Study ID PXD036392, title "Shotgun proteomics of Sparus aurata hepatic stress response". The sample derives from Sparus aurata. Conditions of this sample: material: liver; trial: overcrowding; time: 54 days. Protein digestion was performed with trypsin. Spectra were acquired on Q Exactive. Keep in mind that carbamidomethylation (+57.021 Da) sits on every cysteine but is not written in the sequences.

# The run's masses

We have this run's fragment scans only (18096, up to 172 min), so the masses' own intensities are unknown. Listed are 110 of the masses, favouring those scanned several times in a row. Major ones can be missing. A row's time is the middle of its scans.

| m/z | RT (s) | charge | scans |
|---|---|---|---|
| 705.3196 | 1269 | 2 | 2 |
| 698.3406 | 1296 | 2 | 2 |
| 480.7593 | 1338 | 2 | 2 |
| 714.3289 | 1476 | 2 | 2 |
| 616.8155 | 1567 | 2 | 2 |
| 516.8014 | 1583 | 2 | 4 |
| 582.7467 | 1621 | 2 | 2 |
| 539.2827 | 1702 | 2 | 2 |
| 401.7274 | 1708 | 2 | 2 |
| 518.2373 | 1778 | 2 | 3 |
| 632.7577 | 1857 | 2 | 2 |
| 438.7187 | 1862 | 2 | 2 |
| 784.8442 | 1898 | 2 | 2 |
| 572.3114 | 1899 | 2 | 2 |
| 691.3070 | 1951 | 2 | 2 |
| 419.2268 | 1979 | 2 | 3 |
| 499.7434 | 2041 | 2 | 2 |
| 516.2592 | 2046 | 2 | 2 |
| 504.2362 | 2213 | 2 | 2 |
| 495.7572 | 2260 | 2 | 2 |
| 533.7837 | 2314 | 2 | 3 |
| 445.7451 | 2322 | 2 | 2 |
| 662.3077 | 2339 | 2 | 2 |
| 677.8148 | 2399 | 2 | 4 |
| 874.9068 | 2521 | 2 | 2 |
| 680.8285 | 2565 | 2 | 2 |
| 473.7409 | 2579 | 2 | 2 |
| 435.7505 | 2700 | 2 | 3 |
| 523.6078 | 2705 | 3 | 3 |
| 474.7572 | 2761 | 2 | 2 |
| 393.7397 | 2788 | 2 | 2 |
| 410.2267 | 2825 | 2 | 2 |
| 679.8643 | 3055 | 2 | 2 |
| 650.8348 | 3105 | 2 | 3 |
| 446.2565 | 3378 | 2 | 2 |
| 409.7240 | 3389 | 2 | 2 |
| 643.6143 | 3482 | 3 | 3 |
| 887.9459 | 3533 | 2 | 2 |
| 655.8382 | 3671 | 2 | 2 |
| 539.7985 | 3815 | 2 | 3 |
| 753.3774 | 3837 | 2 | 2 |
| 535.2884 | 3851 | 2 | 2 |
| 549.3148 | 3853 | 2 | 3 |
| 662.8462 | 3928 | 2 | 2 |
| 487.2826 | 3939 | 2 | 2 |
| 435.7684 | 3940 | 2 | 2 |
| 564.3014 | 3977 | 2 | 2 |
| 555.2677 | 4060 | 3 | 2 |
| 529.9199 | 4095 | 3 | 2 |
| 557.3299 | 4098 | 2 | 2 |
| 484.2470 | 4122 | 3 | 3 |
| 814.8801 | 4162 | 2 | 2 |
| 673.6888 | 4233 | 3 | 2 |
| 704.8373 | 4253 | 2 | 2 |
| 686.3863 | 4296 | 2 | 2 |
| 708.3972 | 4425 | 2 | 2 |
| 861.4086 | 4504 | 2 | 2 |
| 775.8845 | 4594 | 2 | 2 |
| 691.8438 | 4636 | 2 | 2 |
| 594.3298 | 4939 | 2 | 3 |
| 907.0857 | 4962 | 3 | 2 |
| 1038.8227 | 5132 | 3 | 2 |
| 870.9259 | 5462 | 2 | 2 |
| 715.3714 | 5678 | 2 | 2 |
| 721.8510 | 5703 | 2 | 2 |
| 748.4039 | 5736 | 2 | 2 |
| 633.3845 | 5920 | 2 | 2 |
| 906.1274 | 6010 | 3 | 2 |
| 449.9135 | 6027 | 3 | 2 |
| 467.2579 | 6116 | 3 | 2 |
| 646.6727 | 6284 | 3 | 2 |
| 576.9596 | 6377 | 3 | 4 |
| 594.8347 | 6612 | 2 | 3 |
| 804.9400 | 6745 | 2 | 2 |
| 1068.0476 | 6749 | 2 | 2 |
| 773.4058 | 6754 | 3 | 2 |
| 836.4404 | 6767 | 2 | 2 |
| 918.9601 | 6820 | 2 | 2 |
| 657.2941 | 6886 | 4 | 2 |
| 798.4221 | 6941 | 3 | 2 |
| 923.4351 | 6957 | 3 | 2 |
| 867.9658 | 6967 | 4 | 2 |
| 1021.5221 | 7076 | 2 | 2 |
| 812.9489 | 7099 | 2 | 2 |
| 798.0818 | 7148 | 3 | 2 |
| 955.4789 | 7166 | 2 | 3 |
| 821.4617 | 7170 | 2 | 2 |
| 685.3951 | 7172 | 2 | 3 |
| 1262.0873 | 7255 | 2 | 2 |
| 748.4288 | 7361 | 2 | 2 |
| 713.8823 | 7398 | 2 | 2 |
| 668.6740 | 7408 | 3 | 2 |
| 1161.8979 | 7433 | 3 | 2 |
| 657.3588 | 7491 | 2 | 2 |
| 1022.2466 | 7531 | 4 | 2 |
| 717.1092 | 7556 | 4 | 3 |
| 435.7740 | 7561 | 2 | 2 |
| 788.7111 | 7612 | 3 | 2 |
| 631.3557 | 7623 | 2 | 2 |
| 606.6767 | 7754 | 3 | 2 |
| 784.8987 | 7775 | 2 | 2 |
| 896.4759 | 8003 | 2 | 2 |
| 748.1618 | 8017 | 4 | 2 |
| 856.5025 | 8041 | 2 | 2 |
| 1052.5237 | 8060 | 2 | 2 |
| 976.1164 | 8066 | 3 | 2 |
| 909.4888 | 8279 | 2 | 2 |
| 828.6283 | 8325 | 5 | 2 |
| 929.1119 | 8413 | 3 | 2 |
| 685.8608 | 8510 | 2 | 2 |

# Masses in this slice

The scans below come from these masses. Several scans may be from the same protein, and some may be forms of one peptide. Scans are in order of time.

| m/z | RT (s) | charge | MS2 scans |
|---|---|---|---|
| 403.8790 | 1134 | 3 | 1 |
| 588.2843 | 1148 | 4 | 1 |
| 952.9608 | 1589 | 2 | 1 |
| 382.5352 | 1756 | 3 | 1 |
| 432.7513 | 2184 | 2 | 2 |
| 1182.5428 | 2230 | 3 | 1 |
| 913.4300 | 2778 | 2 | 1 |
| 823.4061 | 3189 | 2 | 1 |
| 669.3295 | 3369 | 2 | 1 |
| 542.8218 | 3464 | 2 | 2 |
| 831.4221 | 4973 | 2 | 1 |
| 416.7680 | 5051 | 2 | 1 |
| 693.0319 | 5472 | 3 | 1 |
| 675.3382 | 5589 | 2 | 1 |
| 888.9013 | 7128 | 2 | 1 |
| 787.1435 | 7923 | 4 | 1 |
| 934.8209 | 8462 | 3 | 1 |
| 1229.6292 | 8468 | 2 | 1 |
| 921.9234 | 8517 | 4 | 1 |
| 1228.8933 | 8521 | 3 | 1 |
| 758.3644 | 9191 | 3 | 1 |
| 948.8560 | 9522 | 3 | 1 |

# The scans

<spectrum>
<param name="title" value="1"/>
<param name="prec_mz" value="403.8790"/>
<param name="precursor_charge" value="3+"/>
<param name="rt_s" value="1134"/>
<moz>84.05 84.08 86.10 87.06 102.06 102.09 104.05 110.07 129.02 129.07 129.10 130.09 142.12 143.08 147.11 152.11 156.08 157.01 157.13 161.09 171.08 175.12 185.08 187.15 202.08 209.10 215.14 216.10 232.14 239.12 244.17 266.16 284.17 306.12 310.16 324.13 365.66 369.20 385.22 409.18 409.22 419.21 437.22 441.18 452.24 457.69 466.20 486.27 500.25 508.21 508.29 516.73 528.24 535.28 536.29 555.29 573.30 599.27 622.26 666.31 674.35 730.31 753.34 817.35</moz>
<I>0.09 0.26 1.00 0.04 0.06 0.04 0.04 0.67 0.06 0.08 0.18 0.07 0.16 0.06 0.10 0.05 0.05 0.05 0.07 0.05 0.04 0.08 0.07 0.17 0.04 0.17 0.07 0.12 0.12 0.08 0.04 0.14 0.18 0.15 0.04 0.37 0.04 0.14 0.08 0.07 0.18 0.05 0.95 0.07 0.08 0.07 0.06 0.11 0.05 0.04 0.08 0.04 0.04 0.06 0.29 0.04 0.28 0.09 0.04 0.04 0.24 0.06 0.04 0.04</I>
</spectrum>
Top hit: HADLVTSTTHK [0.99]
Explained peaks: imm(K-NH3) at 84.08, imm(L/I) at 86.10, imm(H) at 110.07, y1-H2O at 129.10, y1-NH3 at 130.09, y1 at 147.11, b2 at 209.10, internal TH at 239.12, y2-H2O at 266.16, y2 at 284.17, b3-H2O at 306.12, b6-H2O 2+ at 310.16, b3 at 324.13, y3 at 385.22, a4 at 409.22, b4-H2O at 419.21, b4 at 437.22, y4 at 486.27, a5 at 508.29, b5 at 536.29, y5-H2O at 555.29, y5 at 573.30, y6 at 674.35

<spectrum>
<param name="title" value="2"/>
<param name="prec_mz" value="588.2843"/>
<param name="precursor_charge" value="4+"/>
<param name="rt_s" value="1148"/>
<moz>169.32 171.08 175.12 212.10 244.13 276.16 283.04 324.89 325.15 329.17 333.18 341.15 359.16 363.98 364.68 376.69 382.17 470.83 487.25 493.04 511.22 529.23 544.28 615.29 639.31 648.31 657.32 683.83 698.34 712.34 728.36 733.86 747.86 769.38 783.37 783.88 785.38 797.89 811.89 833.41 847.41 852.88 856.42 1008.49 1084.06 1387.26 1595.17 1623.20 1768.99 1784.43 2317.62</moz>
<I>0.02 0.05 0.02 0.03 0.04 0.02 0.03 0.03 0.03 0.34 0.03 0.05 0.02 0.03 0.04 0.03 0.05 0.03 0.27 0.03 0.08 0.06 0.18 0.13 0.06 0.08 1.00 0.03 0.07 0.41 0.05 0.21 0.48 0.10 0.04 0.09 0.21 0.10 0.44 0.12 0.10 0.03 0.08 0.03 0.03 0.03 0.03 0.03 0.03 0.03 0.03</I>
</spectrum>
Top hit: GGRGETGPAGRP(+15.99)GEAGAAGAP(+15.99)GPGGEK [0.40]; alternatively something unlisted [0.60]
Explained peaks: internal P(+15.99)G at 171.08, internal GPG at 212.10, y5 2+ at 244.13, y2 at 276.16, internal P(+15.99)GPG at 325.15, y7 2+ at 329.17, y3 at 333.18, internal PGGE at 341.15, y8 2+ at 364.68, internal P(+15.99)GPGG at 382.17, y5 at 487.25, internal P(+15.99)GPGGE at 511.22, y6 at 544.28, b7 at 615.29, y7-H2O at 639.31, b14 2+ at 648.31, y7 at 657.32, b15 2+ at 683.83, b8 at 712.34, y8 at 728.36, b17 2+ at 747.86, b9 at 783.37, y9 at 785.38, b19 2+ at 811.89, b20 2+ at 847.41, y10 at 856.42

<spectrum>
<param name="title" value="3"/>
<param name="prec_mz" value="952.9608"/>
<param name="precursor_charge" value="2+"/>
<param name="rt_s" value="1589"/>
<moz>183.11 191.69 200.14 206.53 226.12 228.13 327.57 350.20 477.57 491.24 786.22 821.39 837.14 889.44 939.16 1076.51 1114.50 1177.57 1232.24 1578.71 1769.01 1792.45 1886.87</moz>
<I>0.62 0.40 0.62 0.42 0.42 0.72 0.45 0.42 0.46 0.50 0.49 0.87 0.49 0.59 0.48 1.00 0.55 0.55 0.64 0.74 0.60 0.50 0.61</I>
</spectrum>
Top hit: QVVGGASETPASPQHQPQS [0.90]
Explained peaks: a2 at 200.14, b2 at 228.13, internal PQHQ at 491.24, y7 at 821.39, y10 at 1076.51, y11 at 1177.57, y16 at 1578.71

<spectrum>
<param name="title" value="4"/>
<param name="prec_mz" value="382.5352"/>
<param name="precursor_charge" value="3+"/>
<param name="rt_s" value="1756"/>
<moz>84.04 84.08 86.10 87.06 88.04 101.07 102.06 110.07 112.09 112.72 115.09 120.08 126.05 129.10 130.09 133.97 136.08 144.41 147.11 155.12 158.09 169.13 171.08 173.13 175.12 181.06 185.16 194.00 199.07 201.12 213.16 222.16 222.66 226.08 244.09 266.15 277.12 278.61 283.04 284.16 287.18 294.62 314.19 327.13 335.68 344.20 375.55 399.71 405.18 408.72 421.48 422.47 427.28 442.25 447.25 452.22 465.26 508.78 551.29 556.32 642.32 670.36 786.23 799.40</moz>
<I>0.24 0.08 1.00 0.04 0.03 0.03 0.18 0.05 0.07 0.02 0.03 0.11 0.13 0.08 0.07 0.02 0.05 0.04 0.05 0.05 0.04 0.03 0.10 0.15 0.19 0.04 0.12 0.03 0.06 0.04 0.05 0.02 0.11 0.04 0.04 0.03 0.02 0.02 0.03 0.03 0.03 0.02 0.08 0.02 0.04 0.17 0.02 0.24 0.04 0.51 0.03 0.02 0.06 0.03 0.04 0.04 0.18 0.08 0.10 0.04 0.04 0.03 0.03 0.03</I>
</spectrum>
Top hit: ESIENEIRR [0.99]
Explained peaks: imm(E-H2O) at 84.04, imm(L/I) at 86.10, imm(N) at 87.06, a1 at 102.06, imm(R-NH3) at 112.09, y1-NH3 at 158.09, internal SI-CO at 173.13, y1 at 175.12, b2-H2O at 199.07, internal SI at 201.12, y3 2+ at 222.66, internal EN-H2O at 226.08, internal EN at 244.09, y4 2+ at 287.18, y2-NH3 at 314.19, y5-NH3 2+ at 335.68, y5 2+ at 344.20, y6-H2O 2+ at 399.71, y6 2+ at 408.72, y3-NH3 at 427.28, y7 2+ at 465.26, y8 2+ at 508.78, y4-NH3 at 556.32, y5-NH3 at 670.36, y6-NH3 at 799.40

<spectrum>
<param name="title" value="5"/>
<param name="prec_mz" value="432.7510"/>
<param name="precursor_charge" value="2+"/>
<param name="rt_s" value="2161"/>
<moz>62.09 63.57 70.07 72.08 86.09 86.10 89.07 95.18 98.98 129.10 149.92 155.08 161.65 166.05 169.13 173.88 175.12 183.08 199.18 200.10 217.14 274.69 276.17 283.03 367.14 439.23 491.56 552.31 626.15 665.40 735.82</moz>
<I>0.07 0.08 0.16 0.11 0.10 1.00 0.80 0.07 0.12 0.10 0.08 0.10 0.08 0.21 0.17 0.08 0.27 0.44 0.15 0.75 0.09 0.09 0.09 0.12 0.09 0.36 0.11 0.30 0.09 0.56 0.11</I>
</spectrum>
Top hit: AQLIYTR [0.90]
Explained peaks: imm(L/I) at 86.10, y1 at 175.12, b2-NH3 at 183.08, b2 at 200.10, y2 at 276.17, y3 at 439.23, y4 at 552.31, y5 at 665.40

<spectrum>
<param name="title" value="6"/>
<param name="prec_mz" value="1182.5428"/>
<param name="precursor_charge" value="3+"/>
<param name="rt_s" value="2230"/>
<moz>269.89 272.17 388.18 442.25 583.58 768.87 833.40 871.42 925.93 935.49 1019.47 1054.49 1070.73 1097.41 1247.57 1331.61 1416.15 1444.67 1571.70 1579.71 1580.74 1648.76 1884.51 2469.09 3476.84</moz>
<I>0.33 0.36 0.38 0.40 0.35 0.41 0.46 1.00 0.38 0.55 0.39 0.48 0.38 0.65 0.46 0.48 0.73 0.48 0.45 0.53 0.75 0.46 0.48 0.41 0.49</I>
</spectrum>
Top hit: ASAASPSSGPAPAGAASNQDADQPAEPRDPASSQEPR [0.60]; alternatively something unlisted [0.40]
Explained peaks: y2 at 272.17, b5 at 388.18, y14 2+ at 768.87, y8 at 871.42, y17 2+ at 925.93, y24 2+ at 1247.57, y26 2+ at 1331.61, y32 2+ at 1579.71, b19 at 1580.74

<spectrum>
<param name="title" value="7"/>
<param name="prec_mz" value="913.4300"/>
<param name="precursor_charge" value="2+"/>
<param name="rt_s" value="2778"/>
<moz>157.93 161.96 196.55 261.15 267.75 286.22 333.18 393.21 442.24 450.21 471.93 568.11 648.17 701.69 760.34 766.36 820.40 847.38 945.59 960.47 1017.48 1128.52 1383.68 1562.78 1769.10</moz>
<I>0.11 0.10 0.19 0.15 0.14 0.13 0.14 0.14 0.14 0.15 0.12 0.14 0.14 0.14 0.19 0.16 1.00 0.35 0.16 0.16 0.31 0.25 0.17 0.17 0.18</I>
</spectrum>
Top hit: GEPGPSGVQGLSGPSGEEGK [0.90]
Explained peaks: y3 at 333.18, y8 at 760.34, y18 2+ at 820.40, y9 at 847.38, y10 at 960.47, y11 at 1017.48, y12-NH3 at 1128.52

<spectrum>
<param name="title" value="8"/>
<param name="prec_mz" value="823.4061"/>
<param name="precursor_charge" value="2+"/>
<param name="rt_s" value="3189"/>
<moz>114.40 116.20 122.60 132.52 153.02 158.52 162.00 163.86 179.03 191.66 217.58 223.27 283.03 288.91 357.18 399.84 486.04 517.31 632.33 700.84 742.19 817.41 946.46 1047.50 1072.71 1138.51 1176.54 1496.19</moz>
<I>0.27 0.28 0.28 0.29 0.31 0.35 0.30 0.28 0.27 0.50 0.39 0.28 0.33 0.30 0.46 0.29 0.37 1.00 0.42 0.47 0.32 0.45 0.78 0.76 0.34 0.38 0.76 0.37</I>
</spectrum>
Top hit: IDQLETENADLQTR [0.99]
Explained peaks: b3 at 357.18, y4 at 517.31, y5 at 632.33, y7 at 817.41, y8 at 946.46, y9 at 1047.50, y10 at 1176.54

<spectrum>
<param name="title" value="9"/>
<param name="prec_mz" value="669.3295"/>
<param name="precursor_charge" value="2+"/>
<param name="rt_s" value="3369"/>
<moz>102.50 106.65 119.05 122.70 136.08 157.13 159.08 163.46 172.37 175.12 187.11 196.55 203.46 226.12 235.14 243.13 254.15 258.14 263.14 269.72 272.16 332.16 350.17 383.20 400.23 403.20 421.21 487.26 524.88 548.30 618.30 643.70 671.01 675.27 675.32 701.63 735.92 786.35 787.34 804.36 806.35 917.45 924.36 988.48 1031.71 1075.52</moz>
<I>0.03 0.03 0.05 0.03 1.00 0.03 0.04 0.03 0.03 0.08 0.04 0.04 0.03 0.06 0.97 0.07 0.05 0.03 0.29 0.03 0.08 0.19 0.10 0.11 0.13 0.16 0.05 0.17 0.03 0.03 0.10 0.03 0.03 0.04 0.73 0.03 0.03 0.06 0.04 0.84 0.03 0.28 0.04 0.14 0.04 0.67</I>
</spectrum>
Top hit: YVSAIEGMSPQR [0.99]
Explained peaks: imm(Y) at 136.08, internal SA at 159.08, y1 at 175.12, internal VS at 187.11, internal PQ at 226.12, a2 at 235.14, internal IE at 243.13, internal SAI-H2O at 254.15, internal VSA at 258.14, b2 at 263.14, internal SAI at 272.16, b3-H2O at 332.16, b3 at 350.17, y3-NH3 at 383.20, y3 at 400.23, b4-H2O at 403.20, b4 at 421.21, y4 at 487.26, y5 at 618.30, y6 at 675.32, y7-H2O at 786.35, y7-NH3 at 787.34, y7 at 804.36, y8 at 917.45, y9 at 988.48, y10 at 1075.52

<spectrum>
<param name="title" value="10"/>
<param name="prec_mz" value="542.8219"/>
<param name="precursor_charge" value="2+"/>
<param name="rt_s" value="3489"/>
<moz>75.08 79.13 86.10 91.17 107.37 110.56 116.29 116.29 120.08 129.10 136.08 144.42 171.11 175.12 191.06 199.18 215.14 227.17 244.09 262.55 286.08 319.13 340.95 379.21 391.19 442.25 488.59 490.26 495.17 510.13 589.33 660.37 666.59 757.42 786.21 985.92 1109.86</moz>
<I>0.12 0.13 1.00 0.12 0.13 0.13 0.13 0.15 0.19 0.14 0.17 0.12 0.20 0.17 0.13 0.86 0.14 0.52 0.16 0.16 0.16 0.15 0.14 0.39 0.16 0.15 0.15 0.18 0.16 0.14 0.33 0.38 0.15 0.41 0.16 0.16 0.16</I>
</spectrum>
Top hit: LITPAVVSER [0.99]
Explained peaks: imm(L/I) at 86.10, internal AV at 171.11, y1 at 175.12, a2 at 199.18, internal IT at 215.14, b2 at 227.17, y7 2+ at 379.21, y3 at 391.19, y4 at 490.26, y5 at 589.33, y6 at 660.37, y7 at 757.42

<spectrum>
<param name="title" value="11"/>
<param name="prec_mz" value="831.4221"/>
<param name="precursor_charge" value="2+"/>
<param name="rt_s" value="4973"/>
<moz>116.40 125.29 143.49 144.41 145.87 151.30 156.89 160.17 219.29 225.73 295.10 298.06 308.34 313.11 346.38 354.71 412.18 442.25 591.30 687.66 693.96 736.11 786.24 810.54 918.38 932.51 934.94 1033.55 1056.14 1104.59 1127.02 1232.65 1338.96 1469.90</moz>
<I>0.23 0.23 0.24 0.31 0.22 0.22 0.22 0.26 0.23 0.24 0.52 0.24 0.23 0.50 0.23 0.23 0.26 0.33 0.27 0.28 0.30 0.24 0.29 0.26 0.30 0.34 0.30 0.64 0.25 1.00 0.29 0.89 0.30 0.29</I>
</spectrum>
Top hit: ENSVQATELVSLESR [0.90]
Explained peaks: b3-H2O at 313.11, b4-H2O at 412.18, y8 at 932.51, y9 at 1033.55, y10 at 1104.59, y11 at 1232.65

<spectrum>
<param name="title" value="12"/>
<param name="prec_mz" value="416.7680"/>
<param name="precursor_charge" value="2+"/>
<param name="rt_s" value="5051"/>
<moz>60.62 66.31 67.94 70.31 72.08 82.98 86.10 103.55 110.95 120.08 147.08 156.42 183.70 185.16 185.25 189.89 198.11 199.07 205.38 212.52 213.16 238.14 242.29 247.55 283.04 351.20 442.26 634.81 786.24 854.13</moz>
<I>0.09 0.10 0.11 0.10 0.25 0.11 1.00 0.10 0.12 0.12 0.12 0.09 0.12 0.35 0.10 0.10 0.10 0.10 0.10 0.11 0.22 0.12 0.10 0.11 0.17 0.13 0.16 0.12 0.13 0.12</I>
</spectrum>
Top hit: IVIGVFGK [0.85]; alternatively something unlisted [0.15]
Explained peaks: imm(V) at 72.08, imm(L/I) at 86.10, imm(F) at 120.08, a2 at 185.16, b2 at 213.16, y3 at 351.20

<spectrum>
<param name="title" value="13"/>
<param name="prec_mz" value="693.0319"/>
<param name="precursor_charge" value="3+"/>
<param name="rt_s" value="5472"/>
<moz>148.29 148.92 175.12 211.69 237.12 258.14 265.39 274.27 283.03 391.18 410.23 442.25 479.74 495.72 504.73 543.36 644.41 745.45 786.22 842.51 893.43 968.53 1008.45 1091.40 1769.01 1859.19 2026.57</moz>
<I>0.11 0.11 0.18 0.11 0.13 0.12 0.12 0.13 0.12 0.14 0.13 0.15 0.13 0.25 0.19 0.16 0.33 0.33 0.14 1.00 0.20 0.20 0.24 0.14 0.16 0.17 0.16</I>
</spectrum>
Top hit: EHHQTFLDLNPTTGVIVR [0.90]
Explained peaks: y1 at 175.12, internal TGV at 258.14, b8-H2O 2+ at 495.72, b8 2+ at 504.73, y5 at 543.36, y6 at 644.41, y7 at 745.45, y8 at 842.51, b7 at 893.43, b8 at 1008.45

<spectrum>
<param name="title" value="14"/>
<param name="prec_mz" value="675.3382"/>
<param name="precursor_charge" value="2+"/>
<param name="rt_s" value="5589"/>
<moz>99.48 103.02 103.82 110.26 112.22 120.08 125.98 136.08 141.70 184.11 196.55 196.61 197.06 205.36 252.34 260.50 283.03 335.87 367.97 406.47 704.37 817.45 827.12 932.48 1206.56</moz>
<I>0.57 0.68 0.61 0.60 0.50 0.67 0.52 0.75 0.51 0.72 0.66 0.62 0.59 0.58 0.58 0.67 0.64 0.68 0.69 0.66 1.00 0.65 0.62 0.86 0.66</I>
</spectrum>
Top hit: QTTSDIWTELR [0.90]
Explained peaks: y5 at 704.37, y6 at 817.45, y7 at 932.48

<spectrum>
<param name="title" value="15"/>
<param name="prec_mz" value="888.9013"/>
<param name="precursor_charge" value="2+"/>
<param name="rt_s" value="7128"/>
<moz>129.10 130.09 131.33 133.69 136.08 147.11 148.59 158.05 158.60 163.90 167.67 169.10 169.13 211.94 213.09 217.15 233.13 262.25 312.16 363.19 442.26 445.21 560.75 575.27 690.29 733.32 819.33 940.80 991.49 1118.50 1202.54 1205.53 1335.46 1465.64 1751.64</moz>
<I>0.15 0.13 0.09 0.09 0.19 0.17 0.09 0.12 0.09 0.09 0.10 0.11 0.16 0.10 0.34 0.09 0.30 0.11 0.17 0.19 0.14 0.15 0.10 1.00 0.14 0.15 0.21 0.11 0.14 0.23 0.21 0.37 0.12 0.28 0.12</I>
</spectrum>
Top hit: VPDPYSWLEDPDSEK [0.99]
Explained peaks: y1-H2O at 129.10, y1-NH3 at 130.09, imm(Y) at 136.08, y1 at 147.11, a2 at 169.13, internal PD at 213.09, b3 at 312.16, y3 at 363.19, y5 at 575.27, y6 at 690.29, y12 2+ at 733.32, y7 at 819.33, y9 at 1118.50, b10 at 1202.54, y10 at 1205.53, y12 at 1465.64

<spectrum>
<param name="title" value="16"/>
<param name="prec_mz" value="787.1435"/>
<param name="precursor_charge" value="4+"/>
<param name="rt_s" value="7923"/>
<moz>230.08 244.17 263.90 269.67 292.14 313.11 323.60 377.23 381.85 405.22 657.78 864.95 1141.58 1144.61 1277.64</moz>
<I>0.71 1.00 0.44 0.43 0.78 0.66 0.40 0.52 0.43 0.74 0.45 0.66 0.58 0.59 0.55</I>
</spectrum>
Top hit: DNTEPGHIPGSVNVPFHSFLSQSGHFLPK [0.60]; alternatively something unlisted [0.40]
Explained peaks: b2 at 230.08, y2 at 244.17, internal PGH at 292.14, b3-H2O at 313.11, internal PGHI at 405.22, y15 2+ at 864.95, y21 2+ at 1141.58

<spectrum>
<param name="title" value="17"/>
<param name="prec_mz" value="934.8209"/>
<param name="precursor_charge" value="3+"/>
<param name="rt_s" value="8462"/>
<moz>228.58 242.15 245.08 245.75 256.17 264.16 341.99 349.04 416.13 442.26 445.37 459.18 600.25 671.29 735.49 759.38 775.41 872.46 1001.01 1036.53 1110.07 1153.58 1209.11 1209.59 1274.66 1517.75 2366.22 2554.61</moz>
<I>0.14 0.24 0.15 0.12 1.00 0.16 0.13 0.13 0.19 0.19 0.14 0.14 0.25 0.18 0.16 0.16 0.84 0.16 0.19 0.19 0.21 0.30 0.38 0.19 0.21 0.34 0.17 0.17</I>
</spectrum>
Top hit: IAALQSFAEQLIGADHYAKPEIFNR [0.90]
Explained peaks: internal LQ at 242.15, b3 at 256.17, y13 2+ at 759.38, y6 at 775.41, y15 2+ at 872.46, y17 2+ at 1001.01, y18 2+ at 1036.53, y19 2+ at 1110.07, y20 2+ at 1153.58, y21-NH3 2+ at 1209.11, y10 at 1274.66, y13 at 1517.75

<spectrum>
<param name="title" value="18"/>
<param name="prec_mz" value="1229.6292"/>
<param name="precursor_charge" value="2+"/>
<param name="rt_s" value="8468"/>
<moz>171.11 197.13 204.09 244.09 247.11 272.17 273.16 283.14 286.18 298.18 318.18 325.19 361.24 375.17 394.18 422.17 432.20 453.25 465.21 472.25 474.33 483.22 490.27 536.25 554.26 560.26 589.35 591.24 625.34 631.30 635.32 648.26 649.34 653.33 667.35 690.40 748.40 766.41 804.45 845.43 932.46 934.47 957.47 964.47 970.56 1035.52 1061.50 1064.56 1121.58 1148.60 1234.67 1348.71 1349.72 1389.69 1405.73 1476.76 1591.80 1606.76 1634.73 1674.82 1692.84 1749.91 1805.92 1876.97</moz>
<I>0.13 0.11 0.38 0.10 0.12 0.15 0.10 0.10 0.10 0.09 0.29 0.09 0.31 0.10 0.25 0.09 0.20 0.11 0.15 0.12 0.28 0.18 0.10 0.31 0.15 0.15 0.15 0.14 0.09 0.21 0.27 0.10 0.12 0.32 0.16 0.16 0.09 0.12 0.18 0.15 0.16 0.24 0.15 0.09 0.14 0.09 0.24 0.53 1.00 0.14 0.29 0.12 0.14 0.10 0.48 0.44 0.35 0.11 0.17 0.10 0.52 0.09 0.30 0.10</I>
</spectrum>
Top hit: VAFYTALTDAGNLGPYNTDITLK [0.99]
Explained peaks: b2 at 171.11, internal DAG at 244.09, internal TAL at 286.18, b3 at 318.18, y3 at 361.24, internal PYN at 375.17, y4 at 474.33, internal AFYT at 483.22, y5 at 589.35, internal PYNTD at 591.24, a6 at 625.34, b6-H2O at 635.32, b6 at 653.33, y6 at 690.40, b7-H2O at 748.40, b7 at 766.41, y7 at 804.45, b9-H2O at 964.47, b10-H2O at 1035.52, y9 at 1064.56, y10 at 1121.58, y11 at 1234.67, y12 at 1348.71, y12 isotope at 1349.72, y13 at 1405.73, y14 at 1476.76, y15 at 1591.80, y16-H2O at 1674.82, y16 at 1692.84, y17 at 1805.92, y18 at 1876.97

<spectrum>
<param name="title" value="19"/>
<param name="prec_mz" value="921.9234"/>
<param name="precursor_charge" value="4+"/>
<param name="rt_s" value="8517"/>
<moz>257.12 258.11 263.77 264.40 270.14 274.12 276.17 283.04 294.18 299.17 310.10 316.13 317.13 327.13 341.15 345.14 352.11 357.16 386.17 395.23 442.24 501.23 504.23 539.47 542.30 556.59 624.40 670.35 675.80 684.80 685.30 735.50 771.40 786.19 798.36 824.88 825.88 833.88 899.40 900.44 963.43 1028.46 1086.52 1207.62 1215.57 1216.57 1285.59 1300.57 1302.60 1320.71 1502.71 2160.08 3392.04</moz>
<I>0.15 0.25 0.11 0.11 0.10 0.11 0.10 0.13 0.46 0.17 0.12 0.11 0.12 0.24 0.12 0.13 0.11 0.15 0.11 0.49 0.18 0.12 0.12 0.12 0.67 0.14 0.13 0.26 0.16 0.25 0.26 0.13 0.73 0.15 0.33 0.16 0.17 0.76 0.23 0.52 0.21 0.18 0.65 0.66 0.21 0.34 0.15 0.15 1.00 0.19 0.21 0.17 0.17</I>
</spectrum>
Top hit: EALKDEHDDLSDLNAMQQESLSEWETQFTFK [0.99]
Explained peaks: internal QQ at 257.12, internal QE at 258.11, b5-H2O 2+ at 270.14, y2-H2O at 276.17, y2 at 294.18, internal LNA at 299.17, internal EW at 316.13, internal NAM at 317.13, internal QES-H2O at 327.13, internal QES at 345.14, internal QQE at 386.17, y3 at 395.23, y4 at 542.30, y5 at 670.35, b12-H2O 2+ at 675.80, b12 2+ at 684.80, b18 3+ at 685.30, y6 at 771.40, b14 2+ at 798.36, b15-H2O 2+ at 824.88, b15 2+ at 833.88, b16 2+ at 899.40, y7 at 900.44, b17 2+ at 963.43, y8 at 1086.52, y9 at 1215.57, y10 at 1302.60, y12 at 1502.71

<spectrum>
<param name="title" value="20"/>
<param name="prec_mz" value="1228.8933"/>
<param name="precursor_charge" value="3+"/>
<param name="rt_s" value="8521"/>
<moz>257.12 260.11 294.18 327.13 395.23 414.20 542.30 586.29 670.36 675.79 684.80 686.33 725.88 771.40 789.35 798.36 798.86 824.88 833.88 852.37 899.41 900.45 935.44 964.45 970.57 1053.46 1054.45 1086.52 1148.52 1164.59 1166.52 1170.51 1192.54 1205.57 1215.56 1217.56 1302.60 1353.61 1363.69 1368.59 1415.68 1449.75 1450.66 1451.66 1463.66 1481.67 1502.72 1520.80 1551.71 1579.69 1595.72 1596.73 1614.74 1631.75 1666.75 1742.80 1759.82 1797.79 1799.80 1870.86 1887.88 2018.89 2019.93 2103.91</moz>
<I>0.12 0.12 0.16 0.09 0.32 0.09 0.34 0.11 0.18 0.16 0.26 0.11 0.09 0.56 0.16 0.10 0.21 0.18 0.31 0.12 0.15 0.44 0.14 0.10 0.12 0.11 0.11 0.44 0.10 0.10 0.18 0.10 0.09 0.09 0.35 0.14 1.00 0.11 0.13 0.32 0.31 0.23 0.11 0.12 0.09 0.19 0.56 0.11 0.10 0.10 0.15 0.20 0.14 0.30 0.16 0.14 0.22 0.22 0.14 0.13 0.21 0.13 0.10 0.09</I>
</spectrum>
Same neutral mass as scan 19, at another charge and at about the same time. Shared peaks include scan 19's y4, y5, y6, y7, y8, y9, y10 and y12.
Top hit: EALKDEHDDLSDLNAMQQESLSEWETQFTFK [0.99]
Explained peaks: internal QQ at 257.12, internal MQ at 260.11, y2 at 294.18, y3 at 395.23, internal DLNA at 414.20, y4 at 542.30, y5 at 670.36, b12-H2O 2+ at 675.79, b12 2+ at 684.80, b6 at 686.33, y6 at 771.40, b14-H2O 2+ at 789.35, b14 2+ at 798.36, b15-H2O 2+ at 824.88, b15 2+ at 833.88, b16 2+ at 899.41, y7 at 900.45, y15-H2O 2+ at 935.44, b9 at 1053.46, y8 at 1086.52, b10-H2O at 1148.52, b10 at 1166.52, y9 at 1215.56, y10 at 1302.60, b12 at 1368.59, y11 at 1415.68, b13-H2O at 1463.66, b13 at 1481.67, y12 at 1502.72, b14 at 1595.72, b14 isotope at 1596.73, y13-NH3 at 1614.74, y13 at 1631.75, b15 at 1666.75, y29 2+ at 1742.80, y14 at 1759.82, b16 at 1797.79, y15-NH3 at 1870.86, y15 at 1887.88, y16 at 2018.89

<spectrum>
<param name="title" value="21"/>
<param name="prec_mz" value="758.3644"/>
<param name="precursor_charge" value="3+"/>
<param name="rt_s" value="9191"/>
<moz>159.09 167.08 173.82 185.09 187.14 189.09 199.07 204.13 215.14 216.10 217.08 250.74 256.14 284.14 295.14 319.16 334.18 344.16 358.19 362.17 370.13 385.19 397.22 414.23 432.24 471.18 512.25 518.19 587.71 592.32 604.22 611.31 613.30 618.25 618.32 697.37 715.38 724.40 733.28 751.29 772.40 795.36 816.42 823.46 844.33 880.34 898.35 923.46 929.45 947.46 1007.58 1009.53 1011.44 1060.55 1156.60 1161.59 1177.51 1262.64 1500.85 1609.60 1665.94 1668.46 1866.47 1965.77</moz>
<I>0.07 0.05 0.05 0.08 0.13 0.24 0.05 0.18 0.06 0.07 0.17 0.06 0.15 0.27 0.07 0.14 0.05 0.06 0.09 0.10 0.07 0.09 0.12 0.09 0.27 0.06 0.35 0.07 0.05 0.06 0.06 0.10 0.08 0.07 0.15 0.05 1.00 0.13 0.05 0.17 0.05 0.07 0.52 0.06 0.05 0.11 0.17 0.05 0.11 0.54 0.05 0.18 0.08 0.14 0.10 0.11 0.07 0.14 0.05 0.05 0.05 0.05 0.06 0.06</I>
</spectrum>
Top hit: DTN(+0.98)GSQFFITTIMTPWLDGK [0.90]; alternatively DTNGSQ(+0.98)FFITTIMTPWLDGK [0.05]
The site of the modification is ambiguous.
Explained peaks, assuming the first: imm(W) at 159.09, internal IT-CO at 187.14, a2 at 189.09, b2-H2O at 199.07, y2 at 204.13, internal IT at 215.14, internal SQ at 216.10, b2 at 217.08, internal PW-CO at 256.14, internal PW at 284.14, internal FF at 295.14, y3 at 319.16, y6 2+ at 358.19, internal TPW at 385.19, internal PWL at 397.22, y4-H2O at 414.23, y4 at 432.24, internal PWLD at 512.25, b6 at 604.22, y5 at 618.32, y6-H2O at 697.37, y6 at 715.38, b7-H2O at 733.28, b7 at 751.29, y7 at 816.42, b8-H2O at 880.34, b8 at 898.35, y8-H2O at 929.45, y8 at 947.46, b9 at 1011.44, y9 at 1060.55, y10 at 1161.59, y11 at 1262.64

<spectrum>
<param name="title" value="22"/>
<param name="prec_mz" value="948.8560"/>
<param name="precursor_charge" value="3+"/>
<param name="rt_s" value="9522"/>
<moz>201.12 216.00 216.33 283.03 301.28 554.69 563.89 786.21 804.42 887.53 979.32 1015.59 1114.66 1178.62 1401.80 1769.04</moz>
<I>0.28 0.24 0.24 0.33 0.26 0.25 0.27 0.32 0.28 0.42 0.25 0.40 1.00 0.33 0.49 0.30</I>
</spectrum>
Top hit: SLEALSEEIVSTAISTVVQNTLSALLR [0.60]; alternatively something unlisted [0.40]
Explained peaks: b2 at 201.12, y8 at 887.53, y9 at 1015.59, y10 at 1114.66, y13 at 1401.80

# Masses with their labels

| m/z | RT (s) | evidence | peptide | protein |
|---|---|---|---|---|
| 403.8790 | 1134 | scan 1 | HADLVTSTTHK | SHMT2 |
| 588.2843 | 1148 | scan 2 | GGRGETGPAGRP(+15.99)GEAGAAGAP(+15.99)GPGGEK (only a guess) | COL1A1, if the peptide is right |
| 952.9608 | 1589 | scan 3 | QVVGGASETPASPQHQPQS | retreg2 |
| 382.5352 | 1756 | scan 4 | ESIENEIRR | VCP |
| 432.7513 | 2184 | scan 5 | AQLIYTR | RPS25 |
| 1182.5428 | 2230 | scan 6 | ASAASPSSGPAPAGAASNQDADQPAEPRDPASSQEPR (uncertain) | COPS7A, if the peptide is right |
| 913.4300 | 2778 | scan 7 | GEPGPSGVQGLSGPSGEEGK | COL1A1 |
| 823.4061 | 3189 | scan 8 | IDQLETENADLQTR | a variant or close relative of C1q domain-containing protein (A0A671X089) |
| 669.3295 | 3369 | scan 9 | YVSAIEGMSPQR | Lysosome membrane protein 2-like (A0A671V3F1) |
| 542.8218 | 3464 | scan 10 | LITPAVVSER | RPS25 |
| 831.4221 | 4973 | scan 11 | ENSVQATELVSLESR | a variant or close relative of C1q domain-containing protein (A0A671X089) |
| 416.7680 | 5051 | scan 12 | IVIGVFGK | PPIB |
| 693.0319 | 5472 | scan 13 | EHHQTFLDLNPTTGVIVR | Lysosome membrane protein 2-like (A0A671V3F1) |
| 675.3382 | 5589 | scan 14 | QTTSDIWTELR | a variant or close relative of C1q domain-containing protein (A0A671X089) |
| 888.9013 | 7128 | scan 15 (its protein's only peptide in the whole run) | VPDPYSWLEDPDSEK | PREP (rests on one peptide) |
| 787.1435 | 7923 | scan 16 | DNTEPGHIPGSVNVPFHSFLSQSGHFLPK (uncertain) | Sulfurtransferase (A0A671WCE7), if the peptide is right |
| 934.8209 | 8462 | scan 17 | IAALQSFAEQLIGADHYAKPEIFNR | SPTAN1 |
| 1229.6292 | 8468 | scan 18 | VAFYTALTDAGNLGPYNTDITLK | a variant or close relative of C1q domain-containing protein (A0A671X089) |
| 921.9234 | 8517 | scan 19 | EALKDEHDDLSDLNAMQQESLSEWETQFTFK | PGRMC1 |
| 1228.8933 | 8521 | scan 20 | EALKDEHDDLSDLNAMQQESLSEWETQFTFK | PGRMC1 |
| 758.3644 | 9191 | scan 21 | DTN(+0.98)GSQFFITTIMTPWLDGK (site uncertain) | PPIB |
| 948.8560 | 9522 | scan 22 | SLEALSEEIVSTAISTVVQNTLSALLR (uncertain) | retreg2, if the peptide is right |

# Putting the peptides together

- Scans 5 and 10: 2 peptides of 40S ribosomal protein S25 (RPS25, A0A671V006). These scans cover residues 65-74 and 103-109 of its 137 residues.
- Scans 8, 11, 14 and 18: 4 peptides of C1q domain-containing protein (A0A671X089) or of its close relatives.
- Scans 9 and 13: 2 peptides of Lysosome membrane protein 2-like (LOC115592573, A0A671V3F1). These scans cover residues 354-383 of its 519 residues.
- Scans 12 and 21: 2 peptides of Peptidyl-prolyl cis-trans isomerase (PPIB, A0A671WUB1). These scans cover residues 60-67 and 146-165 of its 216 residues.